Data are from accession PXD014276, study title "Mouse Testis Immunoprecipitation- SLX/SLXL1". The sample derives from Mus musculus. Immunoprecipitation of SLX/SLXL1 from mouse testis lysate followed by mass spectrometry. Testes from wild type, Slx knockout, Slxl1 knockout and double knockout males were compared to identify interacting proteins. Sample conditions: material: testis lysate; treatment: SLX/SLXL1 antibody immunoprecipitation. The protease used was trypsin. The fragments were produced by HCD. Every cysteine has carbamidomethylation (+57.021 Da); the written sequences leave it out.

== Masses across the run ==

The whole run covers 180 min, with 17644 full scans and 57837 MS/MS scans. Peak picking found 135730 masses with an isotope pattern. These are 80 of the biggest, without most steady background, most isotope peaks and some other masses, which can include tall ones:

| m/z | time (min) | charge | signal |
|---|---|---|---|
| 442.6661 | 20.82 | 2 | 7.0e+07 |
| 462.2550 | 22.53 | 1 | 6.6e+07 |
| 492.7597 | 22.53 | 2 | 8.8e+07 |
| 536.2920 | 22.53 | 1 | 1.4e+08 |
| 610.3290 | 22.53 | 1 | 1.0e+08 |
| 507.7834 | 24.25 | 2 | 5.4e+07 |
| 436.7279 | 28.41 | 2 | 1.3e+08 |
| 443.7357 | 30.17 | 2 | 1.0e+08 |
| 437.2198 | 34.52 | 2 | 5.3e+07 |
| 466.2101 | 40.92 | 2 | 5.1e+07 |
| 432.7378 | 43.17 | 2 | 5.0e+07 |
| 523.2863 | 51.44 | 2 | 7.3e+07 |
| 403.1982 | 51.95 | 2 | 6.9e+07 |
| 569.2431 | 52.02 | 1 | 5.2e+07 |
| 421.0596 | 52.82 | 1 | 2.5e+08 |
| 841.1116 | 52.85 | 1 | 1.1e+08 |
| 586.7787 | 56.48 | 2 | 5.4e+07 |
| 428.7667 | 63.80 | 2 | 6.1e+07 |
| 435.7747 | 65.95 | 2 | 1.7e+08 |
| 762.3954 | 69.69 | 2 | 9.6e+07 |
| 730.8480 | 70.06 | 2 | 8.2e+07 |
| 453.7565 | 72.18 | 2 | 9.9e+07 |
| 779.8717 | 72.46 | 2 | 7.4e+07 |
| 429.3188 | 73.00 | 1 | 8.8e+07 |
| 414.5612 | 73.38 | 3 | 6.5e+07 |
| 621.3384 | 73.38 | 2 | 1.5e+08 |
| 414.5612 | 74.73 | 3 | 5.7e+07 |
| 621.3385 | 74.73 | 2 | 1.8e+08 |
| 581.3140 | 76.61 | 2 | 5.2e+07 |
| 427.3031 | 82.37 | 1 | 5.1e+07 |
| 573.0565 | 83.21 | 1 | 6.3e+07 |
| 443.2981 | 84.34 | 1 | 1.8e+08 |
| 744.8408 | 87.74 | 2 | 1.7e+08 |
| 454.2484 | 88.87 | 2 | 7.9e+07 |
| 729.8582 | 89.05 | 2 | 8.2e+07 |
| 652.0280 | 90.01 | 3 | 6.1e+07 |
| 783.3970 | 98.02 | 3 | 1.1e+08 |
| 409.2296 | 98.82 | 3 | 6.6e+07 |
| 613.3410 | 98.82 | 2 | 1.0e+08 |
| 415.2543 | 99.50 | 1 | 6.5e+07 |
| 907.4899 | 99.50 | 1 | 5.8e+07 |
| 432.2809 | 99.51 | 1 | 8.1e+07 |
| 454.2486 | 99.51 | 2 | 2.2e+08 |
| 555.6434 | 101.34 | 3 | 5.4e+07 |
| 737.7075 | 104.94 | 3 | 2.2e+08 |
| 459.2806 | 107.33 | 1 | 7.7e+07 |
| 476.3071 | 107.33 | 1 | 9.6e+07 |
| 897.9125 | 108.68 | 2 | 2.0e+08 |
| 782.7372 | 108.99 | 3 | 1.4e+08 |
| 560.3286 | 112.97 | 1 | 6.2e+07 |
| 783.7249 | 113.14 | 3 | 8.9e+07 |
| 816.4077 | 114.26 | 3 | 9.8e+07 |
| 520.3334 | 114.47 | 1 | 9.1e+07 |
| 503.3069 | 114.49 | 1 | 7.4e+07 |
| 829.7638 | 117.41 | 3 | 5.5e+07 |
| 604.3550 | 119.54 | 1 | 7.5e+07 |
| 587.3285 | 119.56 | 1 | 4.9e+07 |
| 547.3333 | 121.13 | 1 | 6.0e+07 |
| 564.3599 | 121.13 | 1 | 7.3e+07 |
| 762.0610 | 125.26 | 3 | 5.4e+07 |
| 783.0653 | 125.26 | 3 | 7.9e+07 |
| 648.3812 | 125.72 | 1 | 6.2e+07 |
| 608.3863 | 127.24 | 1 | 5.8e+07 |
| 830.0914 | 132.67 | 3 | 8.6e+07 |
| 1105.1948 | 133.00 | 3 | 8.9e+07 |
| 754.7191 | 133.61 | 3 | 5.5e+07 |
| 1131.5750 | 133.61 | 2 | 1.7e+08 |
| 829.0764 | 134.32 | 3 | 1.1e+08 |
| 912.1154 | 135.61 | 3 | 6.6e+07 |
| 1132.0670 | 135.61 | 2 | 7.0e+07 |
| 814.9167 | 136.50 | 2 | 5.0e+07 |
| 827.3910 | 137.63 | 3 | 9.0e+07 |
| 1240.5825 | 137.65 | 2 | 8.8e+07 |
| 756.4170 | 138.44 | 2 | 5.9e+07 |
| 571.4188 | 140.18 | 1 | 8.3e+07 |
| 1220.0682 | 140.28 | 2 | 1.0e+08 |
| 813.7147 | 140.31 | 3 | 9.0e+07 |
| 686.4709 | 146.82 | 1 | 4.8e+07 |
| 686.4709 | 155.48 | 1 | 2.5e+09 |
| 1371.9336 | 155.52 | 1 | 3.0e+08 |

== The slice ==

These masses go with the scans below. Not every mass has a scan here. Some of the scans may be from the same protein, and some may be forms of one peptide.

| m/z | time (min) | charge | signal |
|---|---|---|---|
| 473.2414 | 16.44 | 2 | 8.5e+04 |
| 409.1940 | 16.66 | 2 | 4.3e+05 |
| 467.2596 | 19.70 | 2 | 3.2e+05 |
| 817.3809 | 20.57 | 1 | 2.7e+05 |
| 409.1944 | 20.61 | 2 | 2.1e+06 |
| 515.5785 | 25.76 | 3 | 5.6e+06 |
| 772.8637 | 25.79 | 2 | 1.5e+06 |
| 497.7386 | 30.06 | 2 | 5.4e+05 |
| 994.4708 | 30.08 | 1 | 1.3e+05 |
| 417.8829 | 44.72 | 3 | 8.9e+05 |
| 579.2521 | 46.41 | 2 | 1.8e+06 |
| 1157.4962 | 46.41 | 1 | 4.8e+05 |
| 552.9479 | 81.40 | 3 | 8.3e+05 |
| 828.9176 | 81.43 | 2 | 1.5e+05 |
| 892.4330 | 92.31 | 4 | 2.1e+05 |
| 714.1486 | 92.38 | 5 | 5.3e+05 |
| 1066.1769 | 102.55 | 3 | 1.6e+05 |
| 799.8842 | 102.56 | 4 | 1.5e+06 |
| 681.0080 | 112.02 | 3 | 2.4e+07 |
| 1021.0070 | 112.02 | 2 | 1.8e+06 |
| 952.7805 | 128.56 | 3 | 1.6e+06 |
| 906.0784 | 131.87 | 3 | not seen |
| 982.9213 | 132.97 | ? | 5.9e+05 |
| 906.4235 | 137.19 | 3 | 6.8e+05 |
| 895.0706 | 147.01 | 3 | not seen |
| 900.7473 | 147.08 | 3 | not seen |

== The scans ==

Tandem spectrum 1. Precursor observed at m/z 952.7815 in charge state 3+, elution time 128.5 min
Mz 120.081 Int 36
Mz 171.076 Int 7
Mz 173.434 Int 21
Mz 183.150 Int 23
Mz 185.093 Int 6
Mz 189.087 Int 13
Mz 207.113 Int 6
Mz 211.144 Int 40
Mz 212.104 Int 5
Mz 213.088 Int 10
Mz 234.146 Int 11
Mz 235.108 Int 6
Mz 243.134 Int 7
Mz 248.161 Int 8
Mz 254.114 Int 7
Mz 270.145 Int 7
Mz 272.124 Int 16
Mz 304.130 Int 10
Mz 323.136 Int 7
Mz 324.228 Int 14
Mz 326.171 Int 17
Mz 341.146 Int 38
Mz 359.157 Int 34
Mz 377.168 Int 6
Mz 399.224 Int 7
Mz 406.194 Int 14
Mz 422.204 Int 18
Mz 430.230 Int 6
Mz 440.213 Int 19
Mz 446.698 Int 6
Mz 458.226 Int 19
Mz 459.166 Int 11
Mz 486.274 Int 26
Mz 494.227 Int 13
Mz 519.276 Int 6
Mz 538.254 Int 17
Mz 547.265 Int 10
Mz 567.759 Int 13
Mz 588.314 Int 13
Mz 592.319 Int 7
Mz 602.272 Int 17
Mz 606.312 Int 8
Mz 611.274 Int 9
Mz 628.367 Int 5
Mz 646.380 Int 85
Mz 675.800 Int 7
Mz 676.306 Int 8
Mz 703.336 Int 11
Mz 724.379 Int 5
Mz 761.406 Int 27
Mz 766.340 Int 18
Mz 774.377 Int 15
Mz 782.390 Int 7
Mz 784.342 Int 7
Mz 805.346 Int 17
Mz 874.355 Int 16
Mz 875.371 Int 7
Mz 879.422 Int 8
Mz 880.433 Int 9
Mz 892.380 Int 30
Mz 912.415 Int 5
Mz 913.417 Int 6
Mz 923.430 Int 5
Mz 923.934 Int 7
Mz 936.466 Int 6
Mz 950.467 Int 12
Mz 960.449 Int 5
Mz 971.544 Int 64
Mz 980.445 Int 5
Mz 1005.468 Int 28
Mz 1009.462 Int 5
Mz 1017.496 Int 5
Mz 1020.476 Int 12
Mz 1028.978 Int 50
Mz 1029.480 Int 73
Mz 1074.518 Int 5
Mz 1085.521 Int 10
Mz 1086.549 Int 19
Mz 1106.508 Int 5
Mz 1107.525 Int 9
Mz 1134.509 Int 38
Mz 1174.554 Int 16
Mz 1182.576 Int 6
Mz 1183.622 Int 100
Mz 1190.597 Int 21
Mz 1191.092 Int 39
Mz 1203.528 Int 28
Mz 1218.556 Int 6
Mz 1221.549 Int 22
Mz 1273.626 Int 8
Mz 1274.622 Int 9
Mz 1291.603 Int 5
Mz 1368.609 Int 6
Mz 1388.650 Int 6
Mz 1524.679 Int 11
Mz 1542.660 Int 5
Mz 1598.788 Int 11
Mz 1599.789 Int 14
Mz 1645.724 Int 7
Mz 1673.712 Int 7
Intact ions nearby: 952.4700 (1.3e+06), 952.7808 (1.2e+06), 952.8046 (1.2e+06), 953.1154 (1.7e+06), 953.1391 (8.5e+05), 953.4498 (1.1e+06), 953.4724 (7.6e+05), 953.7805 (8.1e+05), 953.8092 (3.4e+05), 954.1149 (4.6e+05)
Assignment: RQFDEESLESFSSMPDPIDPTTVTK, probability 99%
Source protein: Pericentriolar material 1 protein (Pcm1, Q9R0L6)
Marked peaks: 248.161 [y2]; 646.380 [y6]; 761.406 [y7]; 971.544 [y9]; 486.274 [y9++]; 1183.622 [y11]; 592.319 [y11++]; 547.265 [b4]; 676.306 [b5]; 805.346 [b6]; 892.380 [b7]; 446.698 [b7++]; 1005.468 [b8]; 1134.509 [b9]; 567.759 [b9++]; 1221.549 [b10]; 611.274 [b10++]; 1368.609 [b11]; 1542.660 [b13]; 1673.712 [b14]; 628.367 [y6-H2O]; 1017.496 [y19-H2O++]; 494.227 [b8-H2O++]; 1203.528 [b10-H2O]; 602.272 [b10-H2O++]; 675.800 [b11-H2O++]; 1524.679 [b13-H2O]; 1106.508 [a9]; 1645.724 [a14]; 183.150 [internal PI-CO]; 185.093 [internal PD-CO]; 207.113 [internal SF-CO]; 211.144 [internal PI]; 213.088 [internal PD]; 235.108 [internal SF]; 243.134 [internal LE]; 326.171 [internal DPI]; 399.224 [internal PTTV]; 538.254 [internal PDPID]; 120.081 [F immonium]
Probably mixed in: STTSVPLLPNSCPLDVSHAICSIGDSK/3 at m/z 952.47, with 189.087 [b2]; 234.146 [y2]; 377.168 [b4]; 406.194 [y4]; 519.276 [y5]; 606.312 [y6]; 766.340 [y7]; 879.422 [y8]; 950.467 [y9]; 1174.554 [y11]; 1273.626 [y12]; 1388.650 [y13]; 1598.788 [y15]

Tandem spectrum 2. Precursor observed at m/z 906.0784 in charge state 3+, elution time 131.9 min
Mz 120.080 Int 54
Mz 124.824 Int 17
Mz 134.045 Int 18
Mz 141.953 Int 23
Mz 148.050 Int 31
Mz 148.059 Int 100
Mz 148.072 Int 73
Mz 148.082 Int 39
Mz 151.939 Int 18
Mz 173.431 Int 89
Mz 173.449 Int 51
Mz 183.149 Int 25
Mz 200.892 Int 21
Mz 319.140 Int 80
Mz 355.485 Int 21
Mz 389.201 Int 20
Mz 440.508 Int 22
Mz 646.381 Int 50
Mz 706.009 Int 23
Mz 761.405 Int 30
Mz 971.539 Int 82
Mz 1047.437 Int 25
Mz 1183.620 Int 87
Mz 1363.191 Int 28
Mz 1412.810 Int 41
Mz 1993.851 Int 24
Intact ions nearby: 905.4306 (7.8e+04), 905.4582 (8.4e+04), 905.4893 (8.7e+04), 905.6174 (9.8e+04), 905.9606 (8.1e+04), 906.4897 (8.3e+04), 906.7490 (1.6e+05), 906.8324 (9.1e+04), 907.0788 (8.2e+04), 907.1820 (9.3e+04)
Against scan 1, the neutral mass is about 140.11 Da lighter. Shared peaks include that scan's y6, y7, y9 and y11.
Assignment: QFDEESLESFSSM[+15.9949]PDPIDPTTVTK, probability 60%; alternatively another sequence or form, probability 40%
Source protein: Pericentriolar material 1 protein (Pcm1, Q9R0L6), if the peptide is right
Marked peaks: 646.381 [y6]; 761.405 [y7]; 971.539 [y9]; 1183.620 [y11]; 1047.437 [b9-H2O]; 120.080 [F immonium]

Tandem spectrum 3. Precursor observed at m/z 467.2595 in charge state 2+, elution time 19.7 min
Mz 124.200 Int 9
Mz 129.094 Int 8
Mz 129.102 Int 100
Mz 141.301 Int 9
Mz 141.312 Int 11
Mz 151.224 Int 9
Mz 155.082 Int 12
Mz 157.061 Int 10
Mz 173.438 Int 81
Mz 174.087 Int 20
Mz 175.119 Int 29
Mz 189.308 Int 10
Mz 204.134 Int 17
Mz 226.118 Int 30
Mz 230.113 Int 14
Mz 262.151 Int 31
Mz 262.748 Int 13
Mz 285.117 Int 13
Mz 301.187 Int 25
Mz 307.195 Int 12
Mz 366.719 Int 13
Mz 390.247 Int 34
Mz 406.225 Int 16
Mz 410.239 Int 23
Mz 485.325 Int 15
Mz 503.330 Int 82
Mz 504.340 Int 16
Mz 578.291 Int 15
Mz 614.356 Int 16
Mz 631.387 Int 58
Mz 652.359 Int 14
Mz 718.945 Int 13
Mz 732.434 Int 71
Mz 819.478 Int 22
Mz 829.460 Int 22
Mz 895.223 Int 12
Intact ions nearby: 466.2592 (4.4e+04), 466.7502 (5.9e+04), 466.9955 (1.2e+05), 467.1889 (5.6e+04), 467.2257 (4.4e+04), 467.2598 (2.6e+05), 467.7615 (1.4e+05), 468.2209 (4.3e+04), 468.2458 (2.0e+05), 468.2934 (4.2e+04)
Assignment: NSTQLKSR, probability 99%
Source protein: Pericentriolar material 1 protein (Pcm1, Q9R0L6)
Marked peaks: 175.119 [y1]; 262.151 [y2]; 390.247 [y3]; 503.330 [y4]; 631.387 [y5]; 732.434 [y6]; 366.719 [y6++]; 819.478 [y7]; 410.239 [y7++]; 485.325 [y4-H2O]; 614.356 [y5-NH3]; 307.195 [y5-H2O++]; 285.117 [b3-H2O]; 174.087 [a2]; 230.113 [internal TQ]

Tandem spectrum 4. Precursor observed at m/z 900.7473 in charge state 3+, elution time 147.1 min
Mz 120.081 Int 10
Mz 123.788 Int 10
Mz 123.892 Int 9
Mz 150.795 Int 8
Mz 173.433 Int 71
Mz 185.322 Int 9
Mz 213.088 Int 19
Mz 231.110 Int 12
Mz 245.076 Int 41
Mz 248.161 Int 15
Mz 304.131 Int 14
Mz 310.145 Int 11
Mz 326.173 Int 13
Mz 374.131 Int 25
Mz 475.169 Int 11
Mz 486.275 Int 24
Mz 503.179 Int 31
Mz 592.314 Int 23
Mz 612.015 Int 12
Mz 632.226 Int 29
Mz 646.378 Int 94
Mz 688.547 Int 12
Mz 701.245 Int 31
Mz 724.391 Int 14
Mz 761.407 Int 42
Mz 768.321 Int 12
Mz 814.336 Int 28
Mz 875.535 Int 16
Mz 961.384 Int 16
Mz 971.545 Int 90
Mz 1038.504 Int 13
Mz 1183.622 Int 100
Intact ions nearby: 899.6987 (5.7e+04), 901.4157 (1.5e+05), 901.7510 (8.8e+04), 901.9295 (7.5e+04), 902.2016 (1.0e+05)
Compared with scan 1, the neutral mass is about 156.10 Da lighter. Recurring here: scan 1's y2, y6, y7, y9, y9++, y11 and y11++.
Assignment: QFDEESLESFSSMPDPIDPTTVTK, probability 60%; alternatively another sequence or form, probability 40%
Source protein: Pericentriolar material 1 protein (Pcm1, Q9R0L6), if the peptide is right
Marked peaks: 248.161 [y2]; 646.378 [y6]; 761.407 [y7]; 971.545 [y9]; 486.275 [y9++]; 1183.622 [y11]; 592.314 [y11++]; 374.131 [b3-NH3]; 503.179 [b4-NH3]; 632.226 [b5-NH3]; 961.384 [b8-NH3]; 213.088 [internal PD]; 245.076 [internal DE]; 326.173 [internal DPI]; 120.081 [F immonium]

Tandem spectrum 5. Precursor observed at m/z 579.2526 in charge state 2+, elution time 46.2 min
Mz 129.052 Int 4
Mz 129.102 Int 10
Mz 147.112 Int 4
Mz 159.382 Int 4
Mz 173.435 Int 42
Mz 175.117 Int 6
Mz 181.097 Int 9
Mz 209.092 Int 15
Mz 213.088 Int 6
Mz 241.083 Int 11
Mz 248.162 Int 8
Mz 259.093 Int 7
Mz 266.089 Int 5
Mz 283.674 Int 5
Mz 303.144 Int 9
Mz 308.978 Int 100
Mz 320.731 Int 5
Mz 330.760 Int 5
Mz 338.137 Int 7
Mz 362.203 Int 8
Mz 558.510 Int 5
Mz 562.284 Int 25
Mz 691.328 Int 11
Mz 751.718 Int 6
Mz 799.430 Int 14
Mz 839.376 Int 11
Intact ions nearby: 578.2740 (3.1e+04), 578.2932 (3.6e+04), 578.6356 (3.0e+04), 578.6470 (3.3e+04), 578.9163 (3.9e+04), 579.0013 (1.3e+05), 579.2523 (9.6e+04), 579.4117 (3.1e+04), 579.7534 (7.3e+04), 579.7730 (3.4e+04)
Assignment: [-17.0265]-QPEEEAENTK, probability 99%
Source protein: Pericentriolar material 1 protein (Pcm1, Q9R0L6)
Marked peaks: 147.112 [y1]; 248.162 [y2]; 362.203 [y3]; 562.284 [y5]; 691.328 [y6]; 209.092 [b2]; 338.137 [b3]; 129.102 [y1-H2O]; 181.097 [a2]

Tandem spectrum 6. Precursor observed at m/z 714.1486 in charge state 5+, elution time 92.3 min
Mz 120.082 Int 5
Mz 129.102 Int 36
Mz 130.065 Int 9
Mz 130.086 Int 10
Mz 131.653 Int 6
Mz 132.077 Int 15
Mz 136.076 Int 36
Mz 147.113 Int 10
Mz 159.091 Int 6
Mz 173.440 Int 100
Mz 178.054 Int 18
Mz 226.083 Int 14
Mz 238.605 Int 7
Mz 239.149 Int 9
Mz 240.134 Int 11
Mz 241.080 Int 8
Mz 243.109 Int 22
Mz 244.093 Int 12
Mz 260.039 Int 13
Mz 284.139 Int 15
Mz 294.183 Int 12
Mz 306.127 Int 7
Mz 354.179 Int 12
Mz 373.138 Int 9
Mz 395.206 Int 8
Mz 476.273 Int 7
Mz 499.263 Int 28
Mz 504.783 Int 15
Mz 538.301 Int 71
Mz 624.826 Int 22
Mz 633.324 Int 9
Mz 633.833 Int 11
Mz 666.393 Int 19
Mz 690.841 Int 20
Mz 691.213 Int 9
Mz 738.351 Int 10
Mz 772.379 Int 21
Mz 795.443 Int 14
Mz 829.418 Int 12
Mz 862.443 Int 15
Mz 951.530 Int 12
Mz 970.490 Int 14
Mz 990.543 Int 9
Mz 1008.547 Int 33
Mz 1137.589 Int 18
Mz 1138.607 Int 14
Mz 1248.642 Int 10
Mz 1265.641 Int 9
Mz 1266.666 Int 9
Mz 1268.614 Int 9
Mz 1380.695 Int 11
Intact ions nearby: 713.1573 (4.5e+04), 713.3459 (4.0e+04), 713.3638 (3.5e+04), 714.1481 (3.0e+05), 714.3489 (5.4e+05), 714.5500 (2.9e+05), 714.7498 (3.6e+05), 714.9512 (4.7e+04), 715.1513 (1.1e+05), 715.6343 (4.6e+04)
Assignment: NQKQPEEEAENTKTPWLYDQEGGVEKPFFK, probability 90%
Source protein: Pericentriolar material 1 protein (Pcm1, Q9R0L6)
Marked peaks: 147.113 [y1]; 294.183 [y2]; 538.301 [y4]; 666.393 [y5]; 795.443 [y6]; 951.530 [y8]; 476.273 [y8++]; 1008.547 [y9]; 504.783 [y9++]; 1137.589 [y10]; 1265.641 [y11]; 633.324 [y11++]; 1380.695 [y12]; 690.841 [y12++]; 772.379 [y13++]; 970.490 [y16++]; 243.109 [b2]; 499.263 [b4]; 129.102 [y1-H2O]; 130.086 [y1-NH3]; 990.543 [y9-H2O]; 1248.642 [y11-NH3]; 624.826 [y11-NH3++]; 226.083 [b2-NH3]; 354.179 [b3-NH3]; 244.093 [internal EN]; 284.139 [internal PW]; 373.138 [internal DQE]; 120.082 [F immonium]; 136.076 [Y immonium]; 159.091 [W immonium]

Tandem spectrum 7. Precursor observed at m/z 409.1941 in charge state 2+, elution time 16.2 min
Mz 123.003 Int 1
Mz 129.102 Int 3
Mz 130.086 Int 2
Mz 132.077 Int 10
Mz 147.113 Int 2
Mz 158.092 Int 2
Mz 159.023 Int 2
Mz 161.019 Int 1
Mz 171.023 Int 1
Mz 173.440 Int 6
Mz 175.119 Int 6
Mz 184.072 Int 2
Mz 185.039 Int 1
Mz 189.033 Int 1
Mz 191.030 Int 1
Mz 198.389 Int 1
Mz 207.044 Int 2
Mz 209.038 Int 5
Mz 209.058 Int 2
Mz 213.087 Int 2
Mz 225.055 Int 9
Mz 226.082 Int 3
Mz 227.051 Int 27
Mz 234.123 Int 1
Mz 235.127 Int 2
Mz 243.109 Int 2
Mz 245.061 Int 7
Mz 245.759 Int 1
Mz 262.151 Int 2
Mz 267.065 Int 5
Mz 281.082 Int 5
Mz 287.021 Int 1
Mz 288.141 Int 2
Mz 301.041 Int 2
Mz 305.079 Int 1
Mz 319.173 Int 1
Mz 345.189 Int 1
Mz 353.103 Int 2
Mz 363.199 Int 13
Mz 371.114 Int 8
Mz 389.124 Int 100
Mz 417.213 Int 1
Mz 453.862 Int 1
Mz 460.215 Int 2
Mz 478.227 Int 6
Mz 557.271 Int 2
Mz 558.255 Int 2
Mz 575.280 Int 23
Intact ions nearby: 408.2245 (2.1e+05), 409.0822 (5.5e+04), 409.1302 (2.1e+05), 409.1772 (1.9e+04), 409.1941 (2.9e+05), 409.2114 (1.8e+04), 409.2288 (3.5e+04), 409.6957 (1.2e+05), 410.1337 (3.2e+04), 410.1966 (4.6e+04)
Assignment: NQPDTSR, probability 99%
Source protein: Pericentriolar material 1 protein (Pcm1, Q9R0L6)
Marked peaks: 175.119 [y1]; 262.151 [y2]; 363.199 [y3]; 478.227 [y4]; 575.280 [y5]; 288.141 [y5++]; 243.109 [b2]; 158.092 [y1-NH3]; 345.189 [y3-H2O]; 460.215 [y4-H2O]; 557.271 [y5-H2O]; 558.255 [y5-NH3]; 226.082 [b2-NH3]

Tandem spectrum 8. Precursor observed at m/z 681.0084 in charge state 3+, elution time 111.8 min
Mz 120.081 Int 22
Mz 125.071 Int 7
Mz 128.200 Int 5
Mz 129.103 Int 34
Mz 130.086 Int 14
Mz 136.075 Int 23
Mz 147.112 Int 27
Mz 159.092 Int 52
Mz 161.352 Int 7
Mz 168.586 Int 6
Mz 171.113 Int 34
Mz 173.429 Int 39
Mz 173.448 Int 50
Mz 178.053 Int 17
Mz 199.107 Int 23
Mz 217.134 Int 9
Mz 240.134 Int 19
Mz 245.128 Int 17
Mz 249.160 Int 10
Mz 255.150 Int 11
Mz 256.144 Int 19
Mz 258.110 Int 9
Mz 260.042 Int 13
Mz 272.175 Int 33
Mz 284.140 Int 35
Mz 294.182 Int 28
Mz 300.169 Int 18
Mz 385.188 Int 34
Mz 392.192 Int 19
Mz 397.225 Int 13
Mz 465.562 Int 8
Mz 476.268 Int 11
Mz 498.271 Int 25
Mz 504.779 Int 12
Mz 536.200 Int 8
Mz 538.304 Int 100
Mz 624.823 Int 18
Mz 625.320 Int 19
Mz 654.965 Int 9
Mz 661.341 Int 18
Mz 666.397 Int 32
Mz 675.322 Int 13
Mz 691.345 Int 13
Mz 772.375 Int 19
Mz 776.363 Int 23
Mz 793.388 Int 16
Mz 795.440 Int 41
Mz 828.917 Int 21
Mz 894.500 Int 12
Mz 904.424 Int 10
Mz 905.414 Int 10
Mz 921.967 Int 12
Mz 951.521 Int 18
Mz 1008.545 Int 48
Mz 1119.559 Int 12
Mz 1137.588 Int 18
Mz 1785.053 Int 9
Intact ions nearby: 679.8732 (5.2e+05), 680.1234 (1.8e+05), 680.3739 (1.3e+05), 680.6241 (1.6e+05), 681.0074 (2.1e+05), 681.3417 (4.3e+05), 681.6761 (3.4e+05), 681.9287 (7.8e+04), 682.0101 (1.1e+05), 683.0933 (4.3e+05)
Against scan 6, this peptide measures about 1525.70 Da lighter. Recurring here: that scan's y5, y6, y8, y8++, y9, y9++, y10 and y13++.
Assignment: TPWLYDQEGGVEKPFFK, probability 99%
Source protein: Pericentriolar material 1 protein (Pcm1, Q9R0L6)
Marked peaks: 147.112 [y1]; 294.182 [y2]; 538.304 [y4]; 666.397 [y5]; 795.440 [y6]; 894.500 [y7]; 951.521 [y8]; 476.268 [y8++]; 1008.545 [y9]; 504.779 [y9++]; 1137.588 [y10]; 772.375 [y13++]; 828.917 [y14++]; 921.967 [y15++]; 199.107 [b2]; 385.188 [b3]; 498.271 [b4]; 661.341 [b5]; 776.363 [b6]; 904.424 [b7]; 129.103 [y1-H2O]; 130.086 [y1-NH3]; 624.823 [y11-NH3++]; 171.113 [a2]; 675.322 [prec-NH3+++]; 217.134 [internal PF-CO]; 245.128 [internal PF]; 256.144 [internal PW-CO]; 258.110 [internal QE]; 272.175 [internal WL-CO]; 284.140 [internal PW]; 300.169 [internal WL]; 397.225 [internal PWL]; 536.200 [internal YDQE]; 120.081 [F immonium]; 136.075 [Y immonium]; 159.092 [W immonium]; 625.320 [y11-NH3++ isotope]

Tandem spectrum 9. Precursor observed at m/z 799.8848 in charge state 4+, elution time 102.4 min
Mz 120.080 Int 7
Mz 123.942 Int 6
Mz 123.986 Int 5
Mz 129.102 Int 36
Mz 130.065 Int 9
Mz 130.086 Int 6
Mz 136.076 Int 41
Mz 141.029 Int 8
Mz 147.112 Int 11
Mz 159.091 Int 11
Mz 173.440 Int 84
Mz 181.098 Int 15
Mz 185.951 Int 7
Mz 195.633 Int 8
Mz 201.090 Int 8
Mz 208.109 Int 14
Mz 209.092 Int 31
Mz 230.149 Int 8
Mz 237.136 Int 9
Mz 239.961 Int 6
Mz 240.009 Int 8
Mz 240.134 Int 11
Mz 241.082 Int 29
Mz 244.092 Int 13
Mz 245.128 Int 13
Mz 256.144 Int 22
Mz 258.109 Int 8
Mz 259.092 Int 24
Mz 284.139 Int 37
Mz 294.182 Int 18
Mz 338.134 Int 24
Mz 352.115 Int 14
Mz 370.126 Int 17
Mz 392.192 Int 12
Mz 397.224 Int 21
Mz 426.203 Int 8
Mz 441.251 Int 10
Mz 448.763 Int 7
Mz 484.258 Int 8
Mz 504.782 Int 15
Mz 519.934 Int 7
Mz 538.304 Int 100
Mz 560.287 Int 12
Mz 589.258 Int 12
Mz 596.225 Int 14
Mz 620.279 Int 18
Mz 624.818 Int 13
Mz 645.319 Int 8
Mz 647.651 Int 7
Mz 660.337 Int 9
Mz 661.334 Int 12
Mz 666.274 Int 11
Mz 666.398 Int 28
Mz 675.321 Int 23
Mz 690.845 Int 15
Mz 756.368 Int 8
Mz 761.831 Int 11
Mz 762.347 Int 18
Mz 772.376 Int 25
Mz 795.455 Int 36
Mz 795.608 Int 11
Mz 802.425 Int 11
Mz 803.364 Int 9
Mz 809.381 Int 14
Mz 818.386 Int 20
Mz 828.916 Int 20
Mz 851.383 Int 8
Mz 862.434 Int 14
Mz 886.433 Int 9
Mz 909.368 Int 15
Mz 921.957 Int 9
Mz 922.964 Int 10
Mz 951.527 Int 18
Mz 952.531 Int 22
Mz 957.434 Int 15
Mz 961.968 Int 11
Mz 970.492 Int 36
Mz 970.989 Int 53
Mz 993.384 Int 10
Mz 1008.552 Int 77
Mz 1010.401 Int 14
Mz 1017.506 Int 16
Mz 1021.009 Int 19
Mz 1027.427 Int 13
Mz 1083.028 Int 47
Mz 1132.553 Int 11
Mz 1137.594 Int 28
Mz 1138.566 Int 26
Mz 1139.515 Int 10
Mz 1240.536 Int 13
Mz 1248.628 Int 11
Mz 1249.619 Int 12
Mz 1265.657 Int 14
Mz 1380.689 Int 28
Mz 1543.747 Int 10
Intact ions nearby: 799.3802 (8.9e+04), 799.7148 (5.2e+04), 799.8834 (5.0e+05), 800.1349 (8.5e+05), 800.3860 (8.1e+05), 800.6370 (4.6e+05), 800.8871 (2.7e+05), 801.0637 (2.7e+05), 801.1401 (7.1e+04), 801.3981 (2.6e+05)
Compared with scan 6, the neutral mass is about 370.20 Da lighter. Recurring here: scan 6's y9, y9++, y10, y11, y12, y12++, y13++ and y16++.
Assignment: QPEEEAENTKTPWLYDQEGGVEKPFFK, probability 99%
Source protein: Pericentriolar material 1 protein (Pcm1, Q9R0L6)
Marked peaks: 147.112 [y1]; 294.182 [y2]; 441.251 [y3]; 538.304 [y4]; 666.398 [y5]; 951.527 [y8]; 1008.552 [y9]; 504.782 [y9++]; 1137.594 [y10]; 1265.657 [y11]; 1380.689 [y12]; 690.845 [y12++]; 1543.747 [y13]; 772.376 [y13++]; 828.916 [y14++]; 921.957 [y15++]; 970.492 [y16++]; 1021.009 [y17++]; 129.102 [y1-H2O]; 130.086 [y1-NH3]; 1248.628 [y11-NH3]; 624.818 [y11-NH3++]; 961.968 [y16-NH3++]; 208.109 [b2-H2O]; 209.092 [b2-NH3]; 338.134 [b3-NH3]; 596.225 [b5-NH3]; 666.274 [b6-H2O]; 909.368 [b8-H2O]; 1010.401 [b9-H2O]; 1240.536 [b11-NH3]; 620.279 [b11-H2O++]; 762.347 [b13-NH3++]; 818.386 [b14-H2O++]; 957.434 [b16-H2O++]; 201.090 [internal EA]; 230.149 [internal TK]; 241.082 [internal EE-H2O]; 244.092 [internal EN]; 245.128 [internal PF]; 256.144 [internal PW-CO]; 258.109 [internal QE]; 259.092 [internal EE]; 284.139 [internal PW]; 397.224 [internal PWL]; 560.287 [internal PWLY]; 120.080 [F immonium]; 136.076 [Y immonium]; 159.091 [W immonium]; 970.989 [y16++ isotope]

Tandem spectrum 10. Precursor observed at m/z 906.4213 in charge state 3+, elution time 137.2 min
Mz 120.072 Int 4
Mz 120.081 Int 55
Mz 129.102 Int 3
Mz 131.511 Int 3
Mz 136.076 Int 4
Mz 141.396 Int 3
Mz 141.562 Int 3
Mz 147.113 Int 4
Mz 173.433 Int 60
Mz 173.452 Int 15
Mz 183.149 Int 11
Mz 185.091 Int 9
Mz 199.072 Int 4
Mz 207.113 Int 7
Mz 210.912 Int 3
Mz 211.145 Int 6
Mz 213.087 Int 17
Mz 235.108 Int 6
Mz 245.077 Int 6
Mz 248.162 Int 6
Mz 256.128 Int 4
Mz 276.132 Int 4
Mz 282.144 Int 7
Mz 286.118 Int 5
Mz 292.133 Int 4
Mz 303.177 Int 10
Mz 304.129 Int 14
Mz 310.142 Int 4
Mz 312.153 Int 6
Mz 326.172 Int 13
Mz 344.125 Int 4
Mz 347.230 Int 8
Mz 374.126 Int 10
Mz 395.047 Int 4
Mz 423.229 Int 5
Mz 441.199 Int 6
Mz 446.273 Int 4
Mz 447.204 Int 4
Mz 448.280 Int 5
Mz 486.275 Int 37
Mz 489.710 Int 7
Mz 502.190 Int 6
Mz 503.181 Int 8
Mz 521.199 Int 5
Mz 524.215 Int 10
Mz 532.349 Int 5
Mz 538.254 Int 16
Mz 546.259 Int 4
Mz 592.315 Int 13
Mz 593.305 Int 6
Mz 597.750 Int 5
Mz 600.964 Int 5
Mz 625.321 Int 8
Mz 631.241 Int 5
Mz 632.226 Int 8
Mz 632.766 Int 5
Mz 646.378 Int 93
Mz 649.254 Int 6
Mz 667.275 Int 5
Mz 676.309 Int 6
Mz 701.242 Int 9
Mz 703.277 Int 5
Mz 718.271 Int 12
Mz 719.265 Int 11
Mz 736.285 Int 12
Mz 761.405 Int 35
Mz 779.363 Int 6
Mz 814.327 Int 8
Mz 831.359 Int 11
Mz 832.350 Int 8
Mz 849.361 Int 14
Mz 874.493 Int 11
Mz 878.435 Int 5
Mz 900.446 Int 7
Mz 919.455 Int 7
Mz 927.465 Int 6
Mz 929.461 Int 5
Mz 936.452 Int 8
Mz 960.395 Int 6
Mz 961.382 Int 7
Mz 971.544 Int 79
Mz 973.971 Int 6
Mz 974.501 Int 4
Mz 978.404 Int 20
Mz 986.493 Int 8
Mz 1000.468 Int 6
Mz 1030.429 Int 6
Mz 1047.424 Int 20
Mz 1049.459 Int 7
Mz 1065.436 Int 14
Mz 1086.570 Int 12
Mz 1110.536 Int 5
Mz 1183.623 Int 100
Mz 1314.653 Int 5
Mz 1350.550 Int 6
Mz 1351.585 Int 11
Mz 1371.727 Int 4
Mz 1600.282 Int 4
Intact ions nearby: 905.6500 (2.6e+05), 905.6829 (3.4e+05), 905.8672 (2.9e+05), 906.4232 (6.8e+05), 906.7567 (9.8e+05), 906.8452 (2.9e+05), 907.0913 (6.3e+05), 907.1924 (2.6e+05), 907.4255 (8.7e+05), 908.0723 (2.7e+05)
Assignment: QFDEESLESFSSM[+15.9949]PDPIDPTTVTK with an M+1 precursor, probability 90%
Source protein: Pericentriolar material 1 protein (Pcm1, Q9R0L6)
Marked peaks: 147.113 [y1]; 248.162 [y2]; 347.230 [y3]; 448.280 [y4]; 646.378 [y6]; 761.405 [y7]; 874.493 [y8]; 971.544 [y9]; 486.275 [y9++]; 1086.570 [y10]; 1183.623 [y11]; 592.315 [y11++]; 276.132 [b2]; 649.254 [b5]; 736.285 [b6]; 849.361 [b7]; 978.404 [b8]; 1065.436 [b9]; 129.102 [y1-H2O]; 502.190 [b4-H2O]; 503.181 [b4-NH3]; 631.241 [b5-H2O]; 632.226 [b5-NH3]; 718.271 [b6-H2O]; 831.359 [b7-H2O]; 832.350 [b7-NH3]; 960.395 [b8-H2O]; 961.382 [b8-NH3]; 1047.424 [b9-H2O]; 183.149 [internal PI-CO]; 185.091 [internal PD-CO]; 207.113 [internal SF-CO]; 211.145 [internal PI]; 213.087 [internal PD]; 235.108 [internal SF]; 245.077 [internal DE]; 310.142 [internal PDP]; 326.172 [internal DPI]; 441.199 [internal DPID]; 538.254 [internal PDPID]; 625.321 [internal PIDPTT]; 120.081 [F immonium]

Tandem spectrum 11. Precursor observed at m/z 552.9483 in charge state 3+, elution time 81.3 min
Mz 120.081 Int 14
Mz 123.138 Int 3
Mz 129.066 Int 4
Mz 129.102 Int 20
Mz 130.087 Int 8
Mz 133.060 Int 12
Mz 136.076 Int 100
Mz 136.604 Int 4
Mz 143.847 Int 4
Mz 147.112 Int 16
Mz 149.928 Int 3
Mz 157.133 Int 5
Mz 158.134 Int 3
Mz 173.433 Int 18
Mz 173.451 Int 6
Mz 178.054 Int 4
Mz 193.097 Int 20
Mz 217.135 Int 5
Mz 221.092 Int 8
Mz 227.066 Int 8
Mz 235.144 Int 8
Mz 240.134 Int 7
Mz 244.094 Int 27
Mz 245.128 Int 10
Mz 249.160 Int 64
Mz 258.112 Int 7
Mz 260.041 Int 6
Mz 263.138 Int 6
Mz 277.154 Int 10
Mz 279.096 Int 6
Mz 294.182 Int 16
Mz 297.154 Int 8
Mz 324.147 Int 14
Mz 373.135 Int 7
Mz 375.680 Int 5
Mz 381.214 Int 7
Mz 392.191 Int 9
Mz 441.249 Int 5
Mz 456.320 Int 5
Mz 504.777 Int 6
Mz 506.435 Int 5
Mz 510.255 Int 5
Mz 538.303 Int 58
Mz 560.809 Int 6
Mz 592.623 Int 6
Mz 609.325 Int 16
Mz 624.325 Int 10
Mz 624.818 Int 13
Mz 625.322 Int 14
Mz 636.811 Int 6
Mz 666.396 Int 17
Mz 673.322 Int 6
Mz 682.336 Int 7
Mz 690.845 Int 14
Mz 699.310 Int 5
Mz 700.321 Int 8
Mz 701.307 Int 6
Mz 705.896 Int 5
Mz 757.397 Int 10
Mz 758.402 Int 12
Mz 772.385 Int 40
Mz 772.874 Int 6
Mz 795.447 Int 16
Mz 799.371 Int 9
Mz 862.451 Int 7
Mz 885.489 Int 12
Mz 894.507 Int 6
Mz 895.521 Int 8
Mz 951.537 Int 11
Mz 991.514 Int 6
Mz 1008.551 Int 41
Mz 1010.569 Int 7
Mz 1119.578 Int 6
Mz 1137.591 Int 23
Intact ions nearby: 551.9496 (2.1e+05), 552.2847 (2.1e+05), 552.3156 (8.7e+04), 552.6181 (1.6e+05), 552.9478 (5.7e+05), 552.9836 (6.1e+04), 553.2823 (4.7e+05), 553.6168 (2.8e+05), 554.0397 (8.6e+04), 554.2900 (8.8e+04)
Compared with scan 8, the neutral mass is about 384.18 Da lighter. Shared peaks include that scan's y5, y6, y7, y8, y9, y9++, y10 and y13++. Shifted by that mass: scan 8's b5 to 277.154 (b2 here).
Assignment: LYDQEGGVEKPFFK, probability 99%
Source protein: Pericentriolar material 1 protein (Pcm1, Q9R0L6)
Marked peaks: 147.112 [y1]; 294.182 [y2]; 441.249 [y3]; 538.303 [y4]; 666.396 [y5]; 795.447 [y6]; 894.507 [y7]; 951.537 [y8]; 1008.551 [y9]; 504.777 [y9++]; 1137.591 [y10]; 690.845 [y12++]; 772.385 [y13++]; 277.154 [b2]; 682.336 [b12++]; 129.102 [y1-H2O]; 130.087 [y1-NH3]; 991.514 [y9-NH3]; 1119.578 [y10-H2O]; 624.325 [y11-H2O++]; 624.818 [y11-NH3++]; 673.322 [b12-H2O++]; 249.160 [a2]; 217.135 [internal PF-CO]; 244.094 [internal DQ]; 245.128 [internal PF]; 279.096 [internal YD]; 373.135 [internal DQE]; 120.081 [F immonium]; 136.076 [Y immonium]; 625.322 [y11-NH3++ isotope]

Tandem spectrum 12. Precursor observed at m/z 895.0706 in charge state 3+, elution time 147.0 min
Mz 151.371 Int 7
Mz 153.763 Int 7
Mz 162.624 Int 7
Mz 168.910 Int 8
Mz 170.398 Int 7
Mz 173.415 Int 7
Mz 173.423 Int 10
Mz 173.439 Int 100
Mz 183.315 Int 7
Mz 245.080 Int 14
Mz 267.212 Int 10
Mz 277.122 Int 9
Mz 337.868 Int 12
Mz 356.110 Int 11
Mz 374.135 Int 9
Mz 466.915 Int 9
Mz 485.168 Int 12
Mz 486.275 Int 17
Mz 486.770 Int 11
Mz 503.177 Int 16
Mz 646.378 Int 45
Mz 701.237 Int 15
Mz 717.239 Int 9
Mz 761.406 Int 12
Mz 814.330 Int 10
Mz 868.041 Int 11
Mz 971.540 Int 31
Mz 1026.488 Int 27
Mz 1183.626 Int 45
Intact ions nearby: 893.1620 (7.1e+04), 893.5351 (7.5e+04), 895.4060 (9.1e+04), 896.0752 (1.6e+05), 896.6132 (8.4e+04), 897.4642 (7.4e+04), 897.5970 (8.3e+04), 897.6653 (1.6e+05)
Relative to scan 1, this peptide measures about 173.13 Da lighter. The peaks in common include that scan's y6, y7, y9, y9++ and y11. Moved by the same mass: scan 1's b4 to 374.135 (b3 here), b5 to 503.177 (b4 here).
Assignment: [-17.0265]-QFDEESLESFSSMPDPIDPTTVTK, probability 90%
Source protein: Pericentriolar material 1 protein (Pcm1, Q9R0L6)
Marked peaks: 646.378 [y6]; 761.406 [y7]; 971.540 [y9]; 486.275 [y9++]; 1183.626 [y11]; 1026.488 [y19++]; 374.135 [b3]; 503.177 [b4]; 485.168 [b4-H2O]; 701.237 [b6-H2O]; 814.330 [b7-H2O]; 245.080 [internal DE]

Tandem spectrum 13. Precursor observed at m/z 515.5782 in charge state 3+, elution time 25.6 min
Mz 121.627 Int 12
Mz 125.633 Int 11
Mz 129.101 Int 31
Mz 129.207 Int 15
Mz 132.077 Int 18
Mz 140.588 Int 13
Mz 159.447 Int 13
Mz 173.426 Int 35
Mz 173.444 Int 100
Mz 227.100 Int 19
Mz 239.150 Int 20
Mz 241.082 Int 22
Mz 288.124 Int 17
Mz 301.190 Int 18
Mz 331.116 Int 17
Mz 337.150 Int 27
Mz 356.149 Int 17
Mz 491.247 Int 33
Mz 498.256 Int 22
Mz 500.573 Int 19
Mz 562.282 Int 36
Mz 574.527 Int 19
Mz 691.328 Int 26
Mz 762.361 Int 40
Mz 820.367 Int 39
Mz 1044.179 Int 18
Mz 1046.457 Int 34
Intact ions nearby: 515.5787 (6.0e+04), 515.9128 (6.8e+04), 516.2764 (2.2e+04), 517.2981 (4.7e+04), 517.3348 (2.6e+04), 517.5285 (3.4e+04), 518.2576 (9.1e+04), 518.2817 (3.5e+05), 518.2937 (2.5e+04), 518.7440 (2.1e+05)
Assignment: NQKQPEEEAENTK, probability 90%
Source protein: Pericentriolar material 1 protein (Pcm1, Q9R0L6)
Marked peaks: 491.247 [y4]; 562.282 [y5]; 691.328 [y6]; 820.367 [y7]; 1046.457 [y9]; 129.101 [y1-H2O]

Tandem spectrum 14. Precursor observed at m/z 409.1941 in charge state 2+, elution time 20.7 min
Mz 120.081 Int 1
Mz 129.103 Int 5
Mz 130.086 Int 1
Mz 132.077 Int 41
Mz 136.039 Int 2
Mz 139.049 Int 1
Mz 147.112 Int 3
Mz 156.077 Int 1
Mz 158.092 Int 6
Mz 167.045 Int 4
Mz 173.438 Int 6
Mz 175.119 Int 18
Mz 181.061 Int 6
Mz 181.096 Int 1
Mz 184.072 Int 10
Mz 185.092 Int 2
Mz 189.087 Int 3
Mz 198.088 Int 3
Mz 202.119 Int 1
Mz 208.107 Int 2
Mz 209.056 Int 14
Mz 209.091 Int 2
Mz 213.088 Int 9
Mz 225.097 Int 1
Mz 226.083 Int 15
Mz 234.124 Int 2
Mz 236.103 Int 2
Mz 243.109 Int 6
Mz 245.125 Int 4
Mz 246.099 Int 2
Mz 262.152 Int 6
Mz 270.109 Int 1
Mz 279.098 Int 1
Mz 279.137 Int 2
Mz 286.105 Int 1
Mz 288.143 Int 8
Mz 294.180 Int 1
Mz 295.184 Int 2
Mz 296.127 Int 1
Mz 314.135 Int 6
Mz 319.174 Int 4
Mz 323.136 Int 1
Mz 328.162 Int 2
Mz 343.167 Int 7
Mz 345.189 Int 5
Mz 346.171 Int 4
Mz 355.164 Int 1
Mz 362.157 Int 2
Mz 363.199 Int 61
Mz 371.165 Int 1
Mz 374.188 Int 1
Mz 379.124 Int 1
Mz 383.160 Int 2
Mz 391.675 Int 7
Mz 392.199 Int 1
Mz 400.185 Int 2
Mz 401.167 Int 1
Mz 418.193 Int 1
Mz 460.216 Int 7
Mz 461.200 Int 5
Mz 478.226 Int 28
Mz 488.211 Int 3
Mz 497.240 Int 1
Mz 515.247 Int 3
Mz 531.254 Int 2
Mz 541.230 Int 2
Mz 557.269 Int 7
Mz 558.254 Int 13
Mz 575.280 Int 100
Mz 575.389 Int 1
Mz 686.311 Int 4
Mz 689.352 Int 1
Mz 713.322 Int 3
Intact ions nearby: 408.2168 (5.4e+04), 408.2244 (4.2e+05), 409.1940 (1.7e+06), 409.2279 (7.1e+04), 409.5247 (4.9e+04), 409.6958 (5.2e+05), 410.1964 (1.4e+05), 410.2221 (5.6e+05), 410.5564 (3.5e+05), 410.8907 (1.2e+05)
Same precursor as scan 7, but 4 min later. Recurring here: that scan's b2, y1, y2, y3, y4, y5 and y5++.
Assignment: NQPDTSR, probability 99%
Source protein: Pericentriolar material 1 protein (Pcm1, Q9R0L6)
Marked peaks: 175.119 [y1]; 262.152 [y2]; 363.199 [y3]; 478.226 [y4]; 575.280 [y5]; 288.143 [y5++]; 243.109 [b2]; 158.092 [y1-NH3]; 245.125 [y2-NH3]; 345.189 [y3-H2O]; 346.171 [y3-NH3]; 460.216 [y4-H2O]; 461.200 [y4-NH3]; 557.269 [y5-H2O]; 558.254 [y5-NH3]; 279.137 [y5-H2O++]; 686.311 [y6-NH3]; 343.167 [y6-H2O++]; 225.097 [b2-H2O]; 226.083 [b2-NH3]; 323.136 [b3-NH3]; 400.185 [prec-H2O++]; 185.092 [internal PD-CO]; 189.087 [internal TS]; 213.088 [internal PD]; 296.127 [internal PDT-H2O]; 314.135 [internal PDT]; 401.167 [internal PDTS]

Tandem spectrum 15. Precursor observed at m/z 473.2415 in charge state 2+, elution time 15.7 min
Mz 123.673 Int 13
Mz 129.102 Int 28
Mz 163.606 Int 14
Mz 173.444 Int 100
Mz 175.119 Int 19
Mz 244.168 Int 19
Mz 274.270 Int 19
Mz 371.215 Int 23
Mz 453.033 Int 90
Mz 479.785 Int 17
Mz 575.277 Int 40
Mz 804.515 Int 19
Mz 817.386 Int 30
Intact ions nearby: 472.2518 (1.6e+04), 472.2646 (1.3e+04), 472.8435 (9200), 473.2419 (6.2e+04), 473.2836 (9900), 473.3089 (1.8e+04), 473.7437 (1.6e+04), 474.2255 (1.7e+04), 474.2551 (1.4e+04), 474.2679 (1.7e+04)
Assignment: KNQPDTSR, probability 85%; alternatively another sequence or form, probability 15%
Source protein: Pericentriolar material 1 protein (Pcm1, Q9R0L6)
Marked peaks: 175.119 [y1]; 575.277 [y5]; 817.386 [y7]

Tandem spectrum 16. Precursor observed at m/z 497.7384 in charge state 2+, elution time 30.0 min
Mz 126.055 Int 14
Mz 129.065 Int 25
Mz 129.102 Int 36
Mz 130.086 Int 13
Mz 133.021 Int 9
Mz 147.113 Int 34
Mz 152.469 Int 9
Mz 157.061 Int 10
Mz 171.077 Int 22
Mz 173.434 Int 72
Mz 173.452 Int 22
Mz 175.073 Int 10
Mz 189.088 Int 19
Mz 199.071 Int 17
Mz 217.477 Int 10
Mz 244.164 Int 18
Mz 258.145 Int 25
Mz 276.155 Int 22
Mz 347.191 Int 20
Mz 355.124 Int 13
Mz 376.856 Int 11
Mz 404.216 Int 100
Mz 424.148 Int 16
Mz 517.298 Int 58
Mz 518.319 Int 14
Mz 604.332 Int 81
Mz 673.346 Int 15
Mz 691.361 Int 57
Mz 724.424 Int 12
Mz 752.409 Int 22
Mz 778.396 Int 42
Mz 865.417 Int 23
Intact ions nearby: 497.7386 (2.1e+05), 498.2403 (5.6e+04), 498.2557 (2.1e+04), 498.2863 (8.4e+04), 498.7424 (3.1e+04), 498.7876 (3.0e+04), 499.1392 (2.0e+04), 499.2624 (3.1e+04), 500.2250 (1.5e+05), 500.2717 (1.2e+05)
Assignment: ESSSSLGAEK, probability 99%
Source protein: Pericentriolar material 1 protein (Pcm1, Q9R0L6)
Marked peaks: 147.113 [y1]; 276.155 [y2]; 347.191 [y3]; 404.216 [y4]; 517.298 [y5]; 604.332 [y6]; 691.361 [y7]; 778.396 [y8]; 865.417 [y9]; 129.102 [y1-H2O]; 130.086 [y1-NH3]; 258.145 [y2-H2O]; 673.346 [y7-H2O]; 199.071 [b2-H2O]; 189.088 [a2]; 129.065 [internal GA]; 157.061 [internal SS-H2O]; 175.073 [internal SS]

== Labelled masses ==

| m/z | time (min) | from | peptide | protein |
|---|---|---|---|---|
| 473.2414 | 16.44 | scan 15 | KNQPDTSR | Pcm1 |
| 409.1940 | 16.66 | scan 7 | NQPDTSR | Pcm1 |
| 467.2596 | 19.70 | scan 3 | NSTQLKSR | Pcm1 |
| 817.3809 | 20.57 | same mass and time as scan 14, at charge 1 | NQPDTSR | Pcm1 |
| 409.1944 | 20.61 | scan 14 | NQPDTSR | Pcm1 |
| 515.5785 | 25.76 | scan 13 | NQKQPEEEAENTK | Pcm1 |
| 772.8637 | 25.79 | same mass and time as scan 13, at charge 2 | NQKQPEEEAENTK | Pcm1 |
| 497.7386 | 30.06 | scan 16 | ESSSSLGAEK | Pcm1 |
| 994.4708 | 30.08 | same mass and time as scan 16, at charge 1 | ESSSSLGAEK | Pcm1 |
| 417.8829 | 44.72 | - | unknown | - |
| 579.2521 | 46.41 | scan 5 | [-17.0265]-QPEEEAENTK | Pcm1 |
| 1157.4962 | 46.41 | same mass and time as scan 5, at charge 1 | [-17.0265]-QPEEEAENTK | Pcm1 |
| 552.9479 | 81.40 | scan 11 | LYDQEGGVEKPFFK | Pcm1 |
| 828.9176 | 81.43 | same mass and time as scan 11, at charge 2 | LYDQEGGVEKPFFK | Pcm1 |
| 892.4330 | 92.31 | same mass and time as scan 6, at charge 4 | NQKQPEEEAENTKTPWLYDQEGGVEKPFFK | Pcm1 |
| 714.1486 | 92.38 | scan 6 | NQKQPEEEAENTKTPWLYDQEGGVEKPFFK | Pcm1 |
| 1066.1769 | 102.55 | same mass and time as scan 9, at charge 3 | QPEEEAENTKTPWLYDQEGGVEKPFFK | Pcm1 |
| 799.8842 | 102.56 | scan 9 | QPEEEAENTKTPWLYDQEGGVEKPFFK | Pcm1 |
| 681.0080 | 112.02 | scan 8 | TPWLYDQEGGVEKPFFK | Pcm1 |
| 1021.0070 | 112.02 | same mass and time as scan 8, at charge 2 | TPWLYDQEGGVEKPFFK | Pcm1 |
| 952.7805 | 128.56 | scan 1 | RQFDEESLESFSSMPDPIDPTTVTK | Pcm1 |
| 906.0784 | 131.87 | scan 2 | QFDEESLESFSSM[+15.9949]PDPIDPTTVTK (uncertain) | Pcm1, if the peptide is right |
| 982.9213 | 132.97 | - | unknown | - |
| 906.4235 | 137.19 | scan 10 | QFDEESLESFSSM[+15.9949]PDPIDPTTVTK with an M+1 precursor | Pcm1 |
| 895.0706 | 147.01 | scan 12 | [-17.0265]-QFDEESLESFSSMPDPIDPTTVTK | Pcm1 |
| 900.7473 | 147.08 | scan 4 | QFDEESLESFSSMPDPIDPTTVTK (uncertain) | Pcm1, if the peptide is right |

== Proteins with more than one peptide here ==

- Scans 1, 3, 5, 6, 7, 8, 9, 10, 11, 12, 13, 14, 15 and 16: 12 peptides of Pericentriolar material 1 protein (Pcm1, Q9R0L6). These scans cover residues 1181-1190, 1193-1222, 1238-1245, 1248-1272 and 1300-1307 of its 2025 residues. Scans 2 and 4 may belong here too.